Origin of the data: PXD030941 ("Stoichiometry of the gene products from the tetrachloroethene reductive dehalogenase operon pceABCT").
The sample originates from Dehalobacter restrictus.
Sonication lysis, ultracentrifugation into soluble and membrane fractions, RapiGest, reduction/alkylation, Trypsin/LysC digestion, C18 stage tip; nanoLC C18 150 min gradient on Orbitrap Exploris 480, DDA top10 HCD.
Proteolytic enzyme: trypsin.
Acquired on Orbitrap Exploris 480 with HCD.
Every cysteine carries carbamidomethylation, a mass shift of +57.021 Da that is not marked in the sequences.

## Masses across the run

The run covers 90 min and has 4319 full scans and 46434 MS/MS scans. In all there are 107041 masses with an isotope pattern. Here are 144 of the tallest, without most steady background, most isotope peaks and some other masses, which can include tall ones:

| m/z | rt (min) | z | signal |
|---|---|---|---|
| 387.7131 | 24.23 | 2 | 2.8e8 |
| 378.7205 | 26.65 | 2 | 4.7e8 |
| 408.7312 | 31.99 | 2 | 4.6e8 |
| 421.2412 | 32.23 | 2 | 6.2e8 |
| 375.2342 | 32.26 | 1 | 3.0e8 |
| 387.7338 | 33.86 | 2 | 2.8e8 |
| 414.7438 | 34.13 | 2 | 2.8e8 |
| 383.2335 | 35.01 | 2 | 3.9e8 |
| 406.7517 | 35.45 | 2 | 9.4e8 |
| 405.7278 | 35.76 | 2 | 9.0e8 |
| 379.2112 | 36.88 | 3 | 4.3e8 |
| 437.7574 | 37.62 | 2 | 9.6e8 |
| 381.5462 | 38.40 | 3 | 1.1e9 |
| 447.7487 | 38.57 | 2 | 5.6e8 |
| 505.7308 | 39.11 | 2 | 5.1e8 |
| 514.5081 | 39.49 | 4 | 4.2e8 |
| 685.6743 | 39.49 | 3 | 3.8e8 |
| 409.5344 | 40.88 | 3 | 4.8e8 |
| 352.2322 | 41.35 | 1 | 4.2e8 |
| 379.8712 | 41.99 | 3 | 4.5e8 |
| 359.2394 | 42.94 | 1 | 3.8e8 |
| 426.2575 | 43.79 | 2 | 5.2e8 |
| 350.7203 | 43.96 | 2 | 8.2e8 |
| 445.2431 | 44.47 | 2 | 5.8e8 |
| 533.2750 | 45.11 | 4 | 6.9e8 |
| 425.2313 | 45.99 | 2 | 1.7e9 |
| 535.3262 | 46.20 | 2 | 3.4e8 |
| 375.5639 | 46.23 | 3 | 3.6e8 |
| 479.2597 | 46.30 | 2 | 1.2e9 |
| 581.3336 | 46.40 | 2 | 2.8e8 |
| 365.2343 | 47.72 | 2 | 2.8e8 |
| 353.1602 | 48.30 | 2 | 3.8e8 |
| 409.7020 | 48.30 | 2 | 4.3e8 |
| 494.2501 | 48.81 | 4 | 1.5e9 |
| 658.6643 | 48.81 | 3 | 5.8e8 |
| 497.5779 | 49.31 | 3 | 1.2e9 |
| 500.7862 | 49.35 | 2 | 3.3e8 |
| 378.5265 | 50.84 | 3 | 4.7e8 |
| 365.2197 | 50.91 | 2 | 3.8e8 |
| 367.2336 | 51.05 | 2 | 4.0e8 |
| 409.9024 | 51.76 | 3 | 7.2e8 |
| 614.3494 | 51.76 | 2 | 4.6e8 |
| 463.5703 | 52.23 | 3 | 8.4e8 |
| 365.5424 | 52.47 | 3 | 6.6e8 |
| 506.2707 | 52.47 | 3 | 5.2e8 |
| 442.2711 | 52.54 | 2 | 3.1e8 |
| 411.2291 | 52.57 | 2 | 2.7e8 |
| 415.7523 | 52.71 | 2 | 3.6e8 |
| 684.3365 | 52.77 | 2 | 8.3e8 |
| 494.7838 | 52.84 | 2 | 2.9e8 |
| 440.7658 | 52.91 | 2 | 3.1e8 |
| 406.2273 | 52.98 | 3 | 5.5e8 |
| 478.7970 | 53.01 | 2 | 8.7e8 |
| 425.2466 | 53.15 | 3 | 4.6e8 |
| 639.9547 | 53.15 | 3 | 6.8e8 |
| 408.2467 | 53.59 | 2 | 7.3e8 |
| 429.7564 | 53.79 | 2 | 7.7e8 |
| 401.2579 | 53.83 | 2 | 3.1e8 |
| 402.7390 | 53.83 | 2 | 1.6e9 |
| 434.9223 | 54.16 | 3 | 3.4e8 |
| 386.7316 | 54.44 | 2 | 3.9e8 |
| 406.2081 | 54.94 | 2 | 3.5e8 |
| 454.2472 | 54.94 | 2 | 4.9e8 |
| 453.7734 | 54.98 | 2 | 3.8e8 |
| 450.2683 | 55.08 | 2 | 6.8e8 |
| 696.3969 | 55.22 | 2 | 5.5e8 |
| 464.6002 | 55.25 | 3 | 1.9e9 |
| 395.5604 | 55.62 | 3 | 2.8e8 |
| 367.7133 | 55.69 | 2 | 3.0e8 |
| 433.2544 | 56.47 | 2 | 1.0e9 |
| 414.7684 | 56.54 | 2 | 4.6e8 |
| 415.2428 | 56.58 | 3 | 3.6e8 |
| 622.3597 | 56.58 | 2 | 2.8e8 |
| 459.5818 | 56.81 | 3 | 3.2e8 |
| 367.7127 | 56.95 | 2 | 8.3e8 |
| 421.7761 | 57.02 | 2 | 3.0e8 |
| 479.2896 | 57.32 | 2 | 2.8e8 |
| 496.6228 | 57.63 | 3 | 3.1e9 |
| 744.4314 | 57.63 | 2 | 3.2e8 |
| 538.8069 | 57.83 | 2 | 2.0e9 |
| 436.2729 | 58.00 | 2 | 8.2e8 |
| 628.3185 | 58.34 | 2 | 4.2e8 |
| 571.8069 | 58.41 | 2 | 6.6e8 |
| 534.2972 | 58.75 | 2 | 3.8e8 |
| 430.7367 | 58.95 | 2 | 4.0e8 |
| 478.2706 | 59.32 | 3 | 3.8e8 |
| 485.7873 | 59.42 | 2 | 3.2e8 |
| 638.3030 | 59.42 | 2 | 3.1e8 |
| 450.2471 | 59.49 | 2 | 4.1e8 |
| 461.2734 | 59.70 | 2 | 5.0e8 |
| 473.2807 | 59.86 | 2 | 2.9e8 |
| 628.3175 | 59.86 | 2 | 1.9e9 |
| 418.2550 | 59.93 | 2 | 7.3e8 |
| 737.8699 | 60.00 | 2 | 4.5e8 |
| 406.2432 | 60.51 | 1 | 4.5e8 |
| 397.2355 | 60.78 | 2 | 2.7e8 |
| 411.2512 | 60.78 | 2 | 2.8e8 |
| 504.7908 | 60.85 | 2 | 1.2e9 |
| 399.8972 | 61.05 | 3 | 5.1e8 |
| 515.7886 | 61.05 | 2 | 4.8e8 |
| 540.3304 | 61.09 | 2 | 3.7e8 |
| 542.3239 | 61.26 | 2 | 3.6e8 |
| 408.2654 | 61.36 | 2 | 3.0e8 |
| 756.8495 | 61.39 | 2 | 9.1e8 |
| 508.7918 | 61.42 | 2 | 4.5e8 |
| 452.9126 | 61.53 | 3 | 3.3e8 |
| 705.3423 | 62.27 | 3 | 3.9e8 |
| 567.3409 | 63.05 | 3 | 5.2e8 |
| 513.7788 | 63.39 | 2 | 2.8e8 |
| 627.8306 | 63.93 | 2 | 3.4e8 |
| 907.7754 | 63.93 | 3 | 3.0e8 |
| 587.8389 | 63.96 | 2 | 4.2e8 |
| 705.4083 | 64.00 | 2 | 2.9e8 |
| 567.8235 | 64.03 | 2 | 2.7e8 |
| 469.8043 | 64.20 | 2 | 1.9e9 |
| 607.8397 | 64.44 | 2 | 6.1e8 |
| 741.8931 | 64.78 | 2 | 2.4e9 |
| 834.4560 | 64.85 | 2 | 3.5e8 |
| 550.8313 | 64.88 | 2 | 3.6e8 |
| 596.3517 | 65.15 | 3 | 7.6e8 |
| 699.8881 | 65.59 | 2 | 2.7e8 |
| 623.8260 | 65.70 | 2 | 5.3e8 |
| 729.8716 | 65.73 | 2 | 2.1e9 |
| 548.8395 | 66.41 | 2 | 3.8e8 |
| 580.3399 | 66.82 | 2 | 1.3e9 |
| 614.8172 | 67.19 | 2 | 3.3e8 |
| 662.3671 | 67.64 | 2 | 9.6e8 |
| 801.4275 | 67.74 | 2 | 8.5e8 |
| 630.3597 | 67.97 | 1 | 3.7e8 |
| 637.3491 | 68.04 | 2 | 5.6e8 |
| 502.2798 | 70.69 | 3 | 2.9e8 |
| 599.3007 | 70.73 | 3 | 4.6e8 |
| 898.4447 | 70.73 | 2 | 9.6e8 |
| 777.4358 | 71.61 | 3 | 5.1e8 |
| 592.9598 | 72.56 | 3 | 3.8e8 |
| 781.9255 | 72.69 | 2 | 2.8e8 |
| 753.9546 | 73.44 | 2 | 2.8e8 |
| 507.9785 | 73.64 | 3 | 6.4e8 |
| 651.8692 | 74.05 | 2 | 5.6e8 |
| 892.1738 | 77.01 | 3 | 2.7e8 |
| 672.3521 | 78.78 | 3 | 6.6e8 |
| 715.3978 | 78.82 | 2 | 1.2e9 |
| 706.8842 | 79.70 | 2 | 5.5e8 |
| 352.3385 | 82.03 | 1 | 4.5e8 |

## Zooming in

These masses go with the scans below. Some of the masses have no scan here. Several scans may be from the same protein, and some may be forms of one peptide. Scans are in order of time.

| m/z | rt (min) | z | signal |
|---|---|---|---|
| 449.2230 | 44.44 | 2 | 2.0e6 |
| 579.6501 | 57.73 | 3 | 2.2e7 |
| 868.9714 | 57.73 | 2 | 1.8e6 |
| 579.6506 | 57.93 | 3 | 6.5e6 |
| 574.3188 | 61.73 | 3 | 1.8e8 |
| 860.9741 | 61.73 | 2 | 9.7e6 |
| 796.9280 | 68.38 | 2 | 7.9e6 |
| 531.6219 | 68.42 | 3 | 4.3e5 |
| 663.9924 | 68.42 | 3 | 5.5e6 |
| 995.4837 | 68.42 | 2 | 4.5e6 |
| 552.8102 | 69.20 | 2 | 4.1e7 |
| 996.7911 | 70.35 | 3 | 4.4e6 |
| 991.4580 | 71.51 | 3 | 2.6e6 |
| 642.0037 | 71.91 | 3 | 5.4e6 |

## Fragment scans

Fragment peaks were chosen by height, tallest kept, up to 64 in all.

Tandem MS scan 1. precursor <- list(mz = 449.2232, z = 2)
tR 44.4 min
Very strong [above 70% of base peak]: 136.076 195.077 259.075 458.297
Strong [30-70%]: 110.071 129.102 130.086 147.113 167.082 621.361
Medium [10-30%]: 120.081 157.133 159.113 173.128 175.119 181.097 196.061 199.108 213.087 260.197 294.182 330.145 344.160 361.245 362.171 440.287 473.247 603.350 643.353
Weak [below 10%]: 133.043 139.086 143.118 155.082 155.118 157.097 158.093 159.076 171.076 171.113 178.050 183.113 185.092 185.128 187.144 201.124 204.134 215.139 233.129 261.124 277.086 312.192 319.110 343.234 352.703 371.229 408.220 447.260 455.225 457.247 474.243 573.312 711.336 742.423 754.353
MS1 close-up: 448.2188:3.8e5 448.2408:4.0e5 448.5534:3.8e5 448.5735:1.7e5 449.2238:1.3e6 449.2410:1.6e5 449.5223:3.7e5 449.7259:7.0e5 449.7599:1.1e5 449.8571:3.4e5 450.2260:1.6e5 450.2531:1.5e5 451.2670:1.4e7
Best candidate: EM[Oxidation]YPTIK (prob. 95%)
Assigned peaks:
  147.113 y1
  260.197 y2
  361.245 y3
  458.297 y4
  621.361 y5
  277.086 b2
  129.102 y1-H2O
  130.086 y1-NH3
  343.234 y3-H2O
  440.287 y4-H2O
  603.350 y5-H2O
  213.087 b2-CH4SO
  259.075 b2-H2O
  171.113 PT-CO internal
  181.097 PT-H2O internal
  187.144 TI-CO internal
  199.108 PT internal
  215.139 TI internal
  233.129 YP-CO internal
  261.124 YP internal
  294.182 PTI-H2O internal
  312.192 PTI internal
  344.160 YPT-H2O internal
  362.171 YPT internal
  136.076 immonium Y

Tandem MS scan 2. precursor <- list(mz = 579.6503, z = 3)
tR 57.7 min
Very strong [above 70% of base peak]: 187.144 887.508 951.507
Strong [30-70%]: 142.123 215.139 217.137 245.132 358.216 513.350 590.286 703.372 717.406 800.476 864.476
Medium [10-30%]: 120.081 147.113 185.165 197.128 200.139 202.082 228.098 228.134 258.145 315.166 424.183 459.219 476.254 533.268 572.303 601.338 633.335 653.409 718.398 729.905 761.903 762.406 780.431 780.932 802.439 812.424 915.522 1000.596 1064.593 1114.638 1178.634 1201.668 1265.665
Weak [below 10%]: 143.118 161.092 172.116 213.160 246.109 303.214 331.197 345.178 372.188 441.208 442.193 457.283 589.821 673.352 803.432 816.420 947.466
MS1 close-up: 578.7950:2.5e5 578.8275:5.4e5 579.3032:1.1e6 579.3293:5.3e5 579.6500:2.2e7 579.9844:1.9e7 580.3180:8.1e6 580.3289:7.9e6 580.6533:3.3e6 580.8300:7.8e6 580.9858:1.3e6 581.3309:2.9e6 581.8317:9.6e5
Best candidate: ITSGLSNISFGM[Oxidation]PLRK (prob. 99%)
Assigned peaks:
  147.113 y1
  303.214 y2
  513.350 y4
  717.406 y6
  864.476 y7
  951.507 y8
  476.254 y8++
  1064.593 y9
  1178.634 y10
  589.821 y10++
  1265.665 y11
  633.335 y11++
  761.903 y14++
  812.424 y15++
  215.139 b2
  673.352 b7
  200.139 y3-NH3++
  653.409 y6-CH4SO
  800.476 y7-CH4SO
  887.508 y8-CH4SO
  1000.596 y9-CH4SO
  1114.638 y10-CH4SO
  1201.668 y11-CH4SO
  601.338 y11-CH4SO++
  729.905 y14-CH4SO++
  780.431 y15-CH4SO++
  803.432 y15-H2O++
  197.128 b2-H2O
  187.144 a2
  202.082 SN internal
  228.098 TSG-H2O internal
  228.134 NI internal
  246.109 TSG internal
  258.145 SGL internal
  315.166 LSN internal
  345.178 SGLS internal
  372.188 GLSN internal
  120.081 immonium F
  762.406 y14++ iso1
  780.932 y15-CH4SO++ iso1
Likely co-fragmented peptide: MILVIGGGSQGK, charge 2, m/z 580.33; its peaks: b2 245.132, b3 358.216, b4 457.283, y6 533.268, y7 590.286, y8 703.372, y9 802.439, y10 915.522

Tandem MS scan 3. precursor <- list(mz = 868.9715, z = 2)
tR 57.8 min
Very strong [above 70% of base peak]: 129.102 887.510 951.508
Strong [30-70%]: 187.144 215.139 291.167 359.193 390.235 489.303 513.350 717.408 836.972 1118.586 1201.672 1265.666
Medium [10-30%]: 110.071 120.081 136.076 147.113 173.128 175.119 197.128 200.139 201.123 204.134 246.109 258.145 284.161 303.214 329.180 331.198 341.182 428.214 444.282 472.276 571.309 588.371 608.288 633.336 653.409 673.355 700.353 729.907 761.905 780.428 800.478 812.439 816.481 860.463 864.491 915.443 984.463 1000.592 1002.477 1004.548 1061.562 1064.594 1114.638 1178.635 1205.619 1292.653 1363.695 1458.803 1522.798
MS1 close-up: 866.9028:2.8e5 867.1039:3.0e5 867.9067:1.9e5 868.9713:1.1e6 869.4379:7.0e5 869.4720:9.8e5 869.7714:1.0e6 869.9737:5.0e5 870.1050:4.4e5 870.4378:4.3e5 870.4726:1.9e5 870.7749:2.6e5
The same neutral mass as scan 2, in a different charge state and at about the same time. Recurring here: scan 2's y4, y6, y8, y9, y10, y11, y11++ and y14++.
Best candidate: ITSGLSNISFGM[Oxidation]PLRK (prob. 99%)
Assigned peaks:
  147.113 y1
  303.214 y2
  513.350 y4
  717.408 y6
  951.508 y8
  1064.594 y9
  1178.635 y10
  1265.666 y11
  633.336 y11++
  1522.798 y14
  761.905 y14++
  215.139 b2
  359.193 b4
  472.276 b5
  673.355 b7
  129.102 y1-H2O
  653.409 y6-CH4SO
  800.478 y7-CH4SO
  887.510 y8-CH4SO
  1000.592 y9-CH4SO
  1114.638 y10-CH4SO
  1201.672 y11-CH4SO
  1458.803 y14-CH4SO
  729.907 y14-CH4SO++
  197.128 b2-H2O
  284.161 b3-H2O
  341.182 b4-H2O
  187.144 a2
  331.198 a4
  444.282 a5
  836.972 p-CH4SO++
  860.463 p-NH3++
  246.109 TSG internal
  258.145 SGL internal
  120.081 immonium F
Likely co-fragmented peptide: AKEELESQSIQASSGGGMVEVVVSGK, charge 3, m/z 869.44; its peaks: b2 200.139, y2 204.134, y3 291.167, b3 329.180, y4 390.235, y5 489.303, b5 571.309, y6 588.371, b6 700.353, y8 816.481, b8 915.443, b9 1002.477, y10 1004.548, y11 1061.562, y12 1118.586, y13 1205.619, y14 1292.653, y15 1363.695

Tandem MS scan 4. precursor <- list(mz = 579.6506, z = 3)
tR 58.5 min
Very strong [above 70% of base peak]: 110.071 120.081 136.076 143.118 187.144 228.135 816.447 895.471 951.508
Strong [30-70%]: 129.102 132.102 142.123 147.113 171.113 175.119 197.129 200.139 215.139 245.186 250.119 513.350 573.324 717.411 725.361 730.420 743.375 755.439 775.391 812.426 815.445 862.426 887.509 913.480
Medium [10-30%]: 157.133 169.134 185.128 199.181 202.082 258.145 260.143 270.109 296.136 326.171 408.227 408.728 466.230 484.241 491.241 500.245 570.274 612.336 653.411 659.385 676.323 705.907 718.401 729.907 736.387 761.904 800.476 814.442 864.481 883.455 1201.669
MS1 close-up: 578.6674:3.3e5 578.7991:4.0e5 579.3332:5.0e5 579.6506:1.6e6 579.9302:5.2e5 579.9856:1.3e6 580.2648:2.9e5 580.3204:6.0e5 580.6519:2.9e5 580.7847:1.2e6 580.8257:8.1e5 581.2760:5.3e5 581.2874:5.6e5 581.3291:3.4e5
The same precursor as scan 2. The peaks in common include scan 2's b2, y1, y4, y6, y7, y8, y14++ and y15++.
Best candidate: ITSGLSNISFGM[Oxidation]PLRK (prob. 99%)
Assigned peaks:
  147.113 y1
  513.350 y4
  717.411 y6
  864.481 y7
  951.508 y8
  718.401 y13++
  761.904 y14++
  812.426 y15++
  215.139 b2
  129.102 y1-H2O
  200.139 y3-NH3++
  653.411 y6-CH4SO
  800.476 y7-CH4SO
  887.509 y8-CH4SO
  1201.669 y11-CH4SO
  729.907 y14-CH4SO++
  197.129 b2-H2O
  187.144 a2
  258.145 SGL internal
  120.081 immonium F

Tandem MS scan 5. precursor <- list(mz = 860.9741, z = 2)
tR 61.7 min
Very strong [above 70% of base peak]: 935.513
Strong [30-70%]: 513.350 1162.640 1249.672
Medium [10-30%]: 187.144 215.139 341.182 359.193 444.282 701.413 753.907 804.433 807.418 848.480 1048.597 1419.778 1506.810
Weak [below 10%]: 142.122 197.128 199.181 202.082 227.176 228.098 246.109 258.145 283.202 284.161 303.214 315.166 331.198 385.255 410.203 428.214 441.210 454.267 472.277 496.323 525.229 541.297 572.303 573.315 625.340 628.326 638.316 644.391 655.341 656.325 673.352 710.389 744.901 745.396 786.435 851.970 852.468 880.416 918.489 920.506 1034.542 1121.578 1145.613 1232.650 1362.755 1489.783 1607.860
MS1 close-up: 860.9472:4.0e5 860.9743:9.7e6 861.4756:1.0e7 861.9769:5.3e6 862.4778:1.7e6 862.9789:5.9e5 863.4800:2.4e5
Against scan 3, this peptide measures about 15.99 Da lighter. Recurring here: scan 3's b2, b4, b5, b7, y2 and y4. Shifted by that mass: scan 3's y6 to 701.413, y8 to 935.513, y9 to 1048.597, y10 to 1162.640, y11 to 1249.672.
Best candidate: ITSGLSNISFGMPLRK (prob. 99%)
Assigned peaks:
  303.214 y2
  513.350 y4
  644.391 y5
  701.413 y6
  848.480 y7
  935.513 y8
  1048.597 y9
  1162.640 y10
  1249.672 y11
  625.340 y11++
  1362.755 y12
  1419.778 y13
  710.389 y13++
  1506.810 y14
  753.907 y14++
  1607.860 y15
  804.433 y15++
  215.139 b2
  359.193 b4
  472.277 b5
  673.352 b7
  786.435 b8
  496.323 y4-NH3
  918.489 y8-NH3
  1145.613 y10-NH3
  573.315 y10-NH3++
  1232.650 y11-NH3
  1489.783 y14-NH3
  744.901 y14-H2O++
  745.396 y14-NH3++
  197.128 b2-H2O
  284.161 b3-H2O
  341.182 b4-H2O
  454.267 b5-H2O
  541.297 b6-H2O
  655.341 b7-H2O
  656.325 b7-NH3
  187.144 a2
  331.198 a4
  444.282 a5
  851.970 p-H2O++
  852.468 p-NH3++
  202.082 SN internal
  228.098 TSG-H2O internal
  246.109 TSG internal
  258.145 SGL internal
  315.166 LSN internal

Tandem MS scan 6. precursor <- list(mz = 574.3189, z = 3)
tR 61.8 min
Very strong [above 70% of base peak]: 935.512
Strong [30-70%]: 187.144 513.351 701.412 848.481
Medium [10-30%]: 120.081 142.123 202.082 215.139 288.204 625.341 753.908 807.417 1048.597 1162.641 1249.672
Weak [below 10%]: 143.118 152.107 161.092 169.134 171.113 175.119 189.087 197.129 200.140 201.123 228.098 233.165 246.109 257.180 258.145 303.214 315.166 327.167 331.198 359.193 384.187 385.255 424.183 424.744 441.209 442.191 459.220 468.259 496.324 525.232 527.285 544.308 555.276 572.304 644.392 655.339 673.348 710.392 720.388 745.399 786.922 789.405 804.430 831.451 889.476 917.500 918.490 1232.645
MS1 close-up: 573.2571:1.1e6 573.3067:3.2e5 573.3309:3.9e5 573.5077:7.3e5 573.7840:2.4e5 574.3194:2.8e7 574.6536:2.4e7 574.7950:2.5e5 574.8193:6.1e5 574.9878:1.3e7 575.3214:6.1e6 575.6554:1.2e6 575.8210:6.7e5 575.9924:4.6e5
Same neutral mass as scan 5, at another charge and at about the same time. The peaks in common include that scan's y8, y9, y10, y11, y11++, y13++, y14++ and y15++.
Best candidate: ITSGLSNISFGMPLRK (prob. 99%)
Assigned peaks:
  303.214 y2
  513.351 y4
  257.180 y4++
  644.392 y5
  701.412 y6
  848.481 y7
  424.744 y7++
  935.512 y8
  468.259 y8++
  1048.597 y9
  1162.641 y10
  1249.672 y11
  625.341 y11++
  710.392 y13++
  753.908 y14++
  804.430 y15++
  215.139 b2
  359.193 b4
  673.348 b7
  200.140 y3-NH3++
  496.324 y4-NH3
  831.451 y7-NH3
  917.500 y8-H2O
  918.490 y8-NH3
  1232.645 y11-NH3
  745.399 y14-NH3++
  197.129 b2-H2O
  655.339 b7-H2O
  187.144 a2
  331.198 a4
  143.118 GL-CO internal
  161.092 TS-CO internal
  171.113 GL internal
  189.087 TS internal
  201.123 LS internal
  202.082 SN internal
  228.098 TSG-H2O internal
  246.109 TSG internal
  258.145 SGL internal
  315.166 LSN internal
  120.081 immonium F

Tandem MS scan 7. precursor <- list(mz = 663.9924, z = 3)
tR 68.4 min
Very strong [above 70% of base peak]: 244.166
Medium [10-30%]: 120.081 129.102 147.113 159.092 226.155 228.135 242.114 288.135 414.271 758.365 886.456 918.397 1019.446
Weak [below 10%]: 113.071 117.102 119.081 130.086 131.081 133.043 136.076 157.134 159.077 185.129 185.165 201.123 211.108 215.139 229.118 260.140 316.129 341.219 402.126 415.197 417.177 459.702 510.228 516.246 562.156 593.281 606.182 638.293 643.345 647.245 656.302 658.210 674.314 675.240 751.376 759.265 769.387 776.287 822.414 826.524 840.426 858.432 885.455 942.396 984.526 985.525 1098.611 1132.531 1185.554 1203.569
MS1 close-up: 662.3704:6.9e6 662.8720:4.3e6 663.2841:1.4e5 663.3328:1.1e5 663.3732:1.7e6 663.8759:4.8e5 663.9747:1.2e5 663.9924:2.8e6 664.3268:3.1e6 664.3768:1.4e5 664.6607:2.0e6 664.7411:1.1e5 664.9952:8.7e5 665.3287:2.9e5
Best candidate: GTTWEVIALTCDNDGIPK (prob. 99%)
Assigned peaks:
  147.113 y1
  244.166 y2
  414.271 y4
  643.345 y6
  758.365 y7
  918.397 y8
  459.702 y8++
  1019.446 y9
  510.228 y9++
  1132.531 y10
  1203.569 y11
  159.077 b2
  674.314 b6
  858.432 b8
  129.102 y1-H2O
  130.086 y1-NH3
  226.155 y2-H2O
  1185.554 y11-H2O
  593.281 y11-H2O++
  242.114 b3-H2O
  656.302 b6-H2O
  769.387 b7-H2O
  840.426 b8-H2O
  131.081 a2
  157.134 IA-CO internal
  185.129 IA internal
  201.123 EV-CO internal
  211.108 EV-H2O internal
  215.139 LT internal
  229.118 EV internal
  260.140 TW-CO internal
  288.135 TW internal
  316.129 WE internal
  402.126 DNDG internal
  415.197 WEV internal
  417.177 TWE internal
  516.246 TWEV internal
  133.043 immonium C(cam)
  159.092 immonium W

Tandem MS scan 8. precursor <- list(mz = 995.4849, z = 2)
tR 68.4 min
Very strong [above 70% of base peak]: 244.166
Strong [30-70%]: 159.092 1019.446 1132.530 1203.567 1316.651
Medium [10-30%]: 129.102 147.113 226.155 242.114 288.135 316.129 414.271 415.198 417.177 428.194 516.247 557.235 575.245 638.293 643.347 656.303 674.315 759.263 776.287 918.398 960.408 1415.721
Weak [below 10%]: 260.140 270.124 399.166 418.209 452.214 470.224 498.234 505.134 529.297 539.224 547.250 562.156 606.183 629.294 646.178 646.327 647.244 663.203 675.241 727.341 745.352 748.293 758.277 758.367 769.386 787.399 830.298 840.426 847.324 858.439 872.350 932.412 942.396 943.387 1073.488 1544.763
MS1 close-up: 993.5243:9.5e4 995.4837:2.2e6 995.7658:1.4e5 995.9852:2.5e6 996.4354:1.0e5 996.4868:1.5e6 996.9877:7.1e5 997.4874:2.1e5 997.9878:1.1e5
Same neutral mass as scan 7, in a different charge state and at about the same time. Recurring here: that scan's y2, y4, y6, y7, y8, y9, y10 and y11.
Best candidate: GTTWEVIALTCDNDGIPK (prob. 99%)
Assigned peaks:
  147.113 y1
  244.166 y2
  414.271 y4
  529.297 y5
  643.347 y6
  758.367 y7
  918.398 y8
  1019.446 y9
  1132.530 y10
  1203.567 y11
  1316.651 y12
  1415.721 y13
  1544.763 y14
  575.245 b5
  674.315 b6
  787.399 b7
  858.439 b8
  129.102 y1-H2O
  226.155 y2-H2O
  242.114 b3-H2O
  428.194 b4-H2O
  557.235 b5-H2O
  656.303 b6-H2O
  769.386 b7-H2O
  840.426 b8-H2O
  547.250 a5
  260.140 TW-CO internal
  270.124 TW-H2O internal
  288.135 TW internal
  316.129 WE internal
  399.166 TWE-H2O internal
  415.198 WEV internal
  417.177 TWE internal
  505.134 CDND internal
  516.247 TWEV internal
  159.092 immonium W

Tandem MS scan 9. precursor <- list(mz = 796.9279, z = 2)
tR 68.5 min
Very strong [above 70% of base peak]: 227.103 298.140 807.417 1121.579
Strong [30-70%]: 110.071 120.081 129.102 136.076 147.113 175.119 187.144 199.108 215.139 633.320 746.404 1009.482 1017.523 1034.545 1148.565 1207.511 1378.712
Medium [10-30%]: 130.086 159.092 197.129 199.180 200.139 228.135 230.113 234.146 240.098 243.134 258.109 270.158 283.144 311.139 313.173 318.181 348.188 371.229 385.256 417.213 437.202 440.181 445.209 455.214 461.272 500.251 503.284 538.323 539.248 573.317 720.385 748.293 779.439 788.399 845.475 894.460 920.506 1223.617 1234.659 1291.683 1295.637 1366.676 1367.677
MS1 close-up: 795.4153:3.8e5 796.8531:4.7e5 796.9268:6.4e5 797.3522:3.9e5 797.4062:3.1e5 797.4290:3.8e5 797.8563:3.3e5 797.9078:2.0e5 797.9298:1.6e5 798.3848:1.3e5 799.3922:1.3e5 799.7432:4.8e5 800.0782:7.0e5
Against scan 5, the neutral mass is about 128.09 Da lighter. The peaks in common include that scan's b2. Moved by the same mass: that scan's y2 to 175.119 (y1 here), y4 to 385.256 (y3 here), y6 to 573.317 (y5 here), y7 to 720.385 (y6 here), y8 to 807.417 (y7 here).
Best candidate: ITSGLSNISFGMPLR (prob. 99%)
Assigned peaks:
  175.119 y1
  385.256 y3
  573.317 y5
  720.385 y6
  807.417 y7
  920.506 y8
  1034.545 y9
  1121.579 y10
  1234.659 y11
  1291.683 y12
  1378.712 y13
  215.139 b2
  1017.523 y9-NH3
  197.129 b2-H2O
  187.144 a2
  120.081 immonium F

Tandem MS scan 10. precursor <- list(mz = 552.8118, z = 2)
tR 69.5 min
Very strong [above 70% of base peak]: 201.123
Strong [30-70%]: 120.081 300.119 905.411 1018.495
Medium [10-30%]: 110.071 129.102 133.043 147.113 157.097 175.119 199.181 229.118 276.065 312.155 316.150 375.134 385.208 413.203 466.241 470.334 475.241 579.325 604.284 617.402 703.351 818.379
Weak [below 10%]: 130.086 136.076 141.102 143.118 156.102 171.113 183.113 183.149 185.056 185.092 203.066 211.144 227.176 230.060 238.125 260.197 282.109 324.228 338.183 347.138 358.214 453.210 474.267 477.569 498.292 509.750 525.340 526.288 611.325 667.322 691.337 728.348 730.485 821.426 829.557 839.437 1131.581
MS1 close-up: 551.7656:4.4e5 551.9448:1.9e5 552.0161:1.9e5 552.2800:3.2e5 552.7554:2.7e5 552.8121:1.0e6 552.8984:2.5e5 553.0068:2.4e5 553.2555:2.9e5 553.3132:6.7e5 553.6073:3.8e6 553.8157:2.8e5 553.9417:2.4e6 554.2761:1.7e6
Best candidate: CDVIFPLIK (prob. 99%)
Assigned peaks:
  147.113 y1
  260.197 y2
  470.334 y4
  617.402 y5
  730.485 y6
  829.557 y7
  276.065 b2
  375.134 b3
  129.102 y1-H2O
  130.086 y1-NH3
  133.043 a1
  347.138 a3
  120.081 immonium F
Likely co-fragmented peptide: DIPSDLLSDVEHYR, charge 3, m/z 553.61; its peaks: y1 175.119, b2 229.118, y2 338.183, b4 413.203, y3 475.241, y4 604.284, y5 703.351, y6 818.379, y7 905.411, y8 1018.495, y9 1131.581

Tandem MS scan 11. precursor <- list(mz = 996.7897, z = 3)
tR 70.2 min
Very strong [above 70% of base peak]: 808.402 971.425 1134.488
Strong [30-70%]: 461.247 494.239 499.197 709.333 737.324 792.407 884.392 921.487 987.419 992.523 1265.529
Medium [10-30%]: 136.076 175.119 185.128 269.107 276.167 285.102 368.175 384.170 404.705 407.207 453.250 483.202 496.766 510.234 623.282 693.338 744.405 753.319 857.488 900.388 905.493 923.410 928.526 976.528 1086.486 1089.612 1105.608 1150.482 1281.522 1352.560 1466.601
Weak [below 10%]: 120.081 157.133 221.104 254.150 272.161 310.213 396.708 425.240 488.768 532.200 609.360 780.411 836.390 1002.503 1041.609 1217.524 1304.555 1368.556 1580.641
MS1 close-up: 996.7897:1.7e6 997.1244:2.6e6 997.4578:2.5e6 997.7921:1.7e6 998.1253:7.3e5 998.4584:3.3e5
Best candidate: M[Oxidation]HVDPLVIALSTDNNSMYSFNESMTR (prob. 99%)
Assigned peaks:
  175.119 y1
  276.167 y2
  407.207 y3
  494.239 y4
  623.282 y5
  737.324 y6
  884.392 y7
  971.425 y8
  1134.488 y9
  1265.529 y10
  1352.560 y11
  1466.601 y12
  1580.641 y13
  285.102 b2
  384.170 b3
  499.197 b4
  709.333 b6
  808.402 b7
  404.705 b7++
  921.487 b8
  461.247 b8++
  992.523 b9
  496.766 b9++
  1105.608 b10
  221.104 b2-CH4SO
  744.405 b7-CH4SO
  857.488 b8-CH4SO
  928.526 b9-CH4SO
  1041.609 b10-CH4SO
  780.411 a7
  157.133 IA-CO internal
  185.128 IA internal
  254.150 ALS-H2O internal
  272.161 ALS internal
  310.213 PLV internal
  425.240 VDPL internal
  120.081 immonium F
  136.076 immonium Y

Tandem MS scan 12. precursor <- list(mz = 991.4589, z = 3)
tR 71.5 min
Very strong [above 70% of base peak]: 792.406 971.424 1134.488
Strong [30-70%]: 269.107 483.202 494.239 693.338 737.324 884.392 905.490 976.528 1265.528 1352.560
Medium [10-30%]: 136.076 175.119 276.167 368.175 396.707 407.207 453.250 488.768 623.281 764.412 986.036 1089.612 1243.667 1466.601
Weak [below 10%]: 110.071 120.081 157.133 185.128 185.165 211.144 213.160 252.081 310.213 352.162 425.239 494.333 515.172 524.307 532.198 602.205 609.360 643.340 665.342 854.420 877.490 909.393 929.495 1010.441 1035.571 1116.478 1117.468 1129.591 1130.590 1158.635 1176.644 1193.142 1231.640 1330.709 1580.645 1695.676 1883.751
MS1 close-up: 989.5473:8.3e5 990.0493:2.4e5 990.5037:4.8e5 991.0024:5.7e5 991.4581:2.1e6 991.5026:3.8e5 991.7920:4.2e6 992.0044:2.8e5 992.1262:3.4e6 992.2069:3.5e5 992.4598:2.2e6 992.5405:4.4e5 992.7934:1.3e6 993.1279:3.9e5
Compared with scan 11, the neutral mass is about 15.99 Da lighter. Recurring here: scan 11's y6, y7, y8, y9, y10, y11, y12 and y13. Shifted by that mass: scan 11's b2 to 269.107, b3 to 368.175, b4 to 483.202, b6 to 693.338, b7 to 792.406.
Best candidate: MHVDPLVIALSTDNNSMYSFNESMTR (prob. 99%)
Assigned peaks:
  175.119 y1
  276.167 y2
  407.207 y3
  494.239 y4
  623.281 y5
  737.324 y6
  884.392 y7
  971.424 y8
  1134.488 y9
  1265.528 y10
  1352.560 y11
  1466.601 y12
  1580.645 y13
  1695.676 y14
  1883.751 y16
  269.107 b2
  368.175 b3
  483.202 b4
  693.338 b6
  792.406 b7
  396.707 b7++
  905.490 b8
  453.250 b8++
  976.528 b9
  488.768 b9++
  1089.612 b10
  1176.644 b11
  854.420 b16++
  1116.478 y9-H2O
  1117.468 y9-NH3
  1158.635 b11-H2O
  665.342 a6
  764.412 a7
  877.490 a8
  157.133 IA-CO internal
  185.128 IA internal
  185.165 LV-CO internal
  211.144 PL internal
  213.160 LV internal
  310.213 PLV internal
  352.162 HVD internal
  425.239 VDPL internal
  494.333 PLVIA internal
  110.071 immonium H
  120.081 immonium F
  136.076 immonium Y

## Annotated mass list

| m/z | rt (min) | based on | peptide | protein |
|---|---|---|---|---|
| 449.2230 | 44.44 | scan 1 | EM[Oxidation]YPTIK | Methyltetrahydrofolate cobalamin methyltransferase (A0A857DDM9) |
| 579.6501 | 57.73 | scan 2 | ITSGLSNISFGM[Oxidation]PLRK | Methyltetrahydrofolate cobalamin methyltransferase (A0A857DDM9) |
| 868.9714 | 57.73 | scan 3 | ITSGLSNISFGM[Oxidation]PLRK | Methyltetrahydrofolate cobalamin methyltransferase (A0A857DDM9) |
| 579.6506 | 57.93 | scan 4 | ITSGLSNISFGM[Oxidation]PLRK | Methyltetrahydrofolate cobalamin methyltransferase (A0A857DDM9) |
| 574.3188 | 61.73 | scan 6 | ITSGLSNISFGMPLRK | Methyltetrahydrofolate cobalamin methyltransferase (A0A857DDM9) |
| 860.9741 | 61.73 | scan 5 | ITSGLSNISFGMPLRK | Methyltetrahydrofolate cobalamin methyltransferase (A0A857DDM9) |
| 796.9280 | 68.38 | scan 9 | ITSGLSNISFGMPLR | Methyltetrahydrofolate cobalamin methyltransferase (A0A857DDM9) |
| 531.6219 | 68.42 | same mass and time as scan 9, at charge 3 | ITSGLSNISFGMPLR | Methyltetrahydrofolate cobalamin methyltransferase (A0A857DDM9) |
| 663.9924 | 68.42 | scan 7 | GTTWEVIALTCDNDGIPK | Methyltetrahydrofolate cobalamin methyltransferase (A0A857DDM9) |
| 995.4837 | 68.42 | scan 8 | GTTWEVIALTCDNDGIPK | Methyltetrahydrofolate cobalamin methyltransferase (A0A857DDM9) |
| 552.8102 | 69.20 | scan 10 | CDVIFPLIK | Methyltetrahydrofolate cobalamin methyltransferase (A0A857DDM9) |
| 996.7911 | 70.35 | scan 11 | M[Oxidation]HVDPLVIALSTDNNSMYSFNESMTR | Methyltetrahydrofolate cobalamin methyltransferase (A0A857DDM9) |
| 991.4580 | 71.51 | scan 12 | MHVDPLVIALSTDNNSMYSFNESMTR | Methyltetrahydrofolate cobalamin methyltransferase (A0A857DDM9) |
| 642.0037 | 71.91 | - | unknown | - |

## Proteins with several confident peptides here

- Scans 1, 2, 3, 4, 5, 6, 7, 8, 9, 10, 11 and 12: 6 peptides of Methyltetrahydrofolate cobalamin methyltransferase (GQ588_00950, A0A857DDM9). These scans cover residues 105-131, 157-182 and 185-207 of its 267 residues.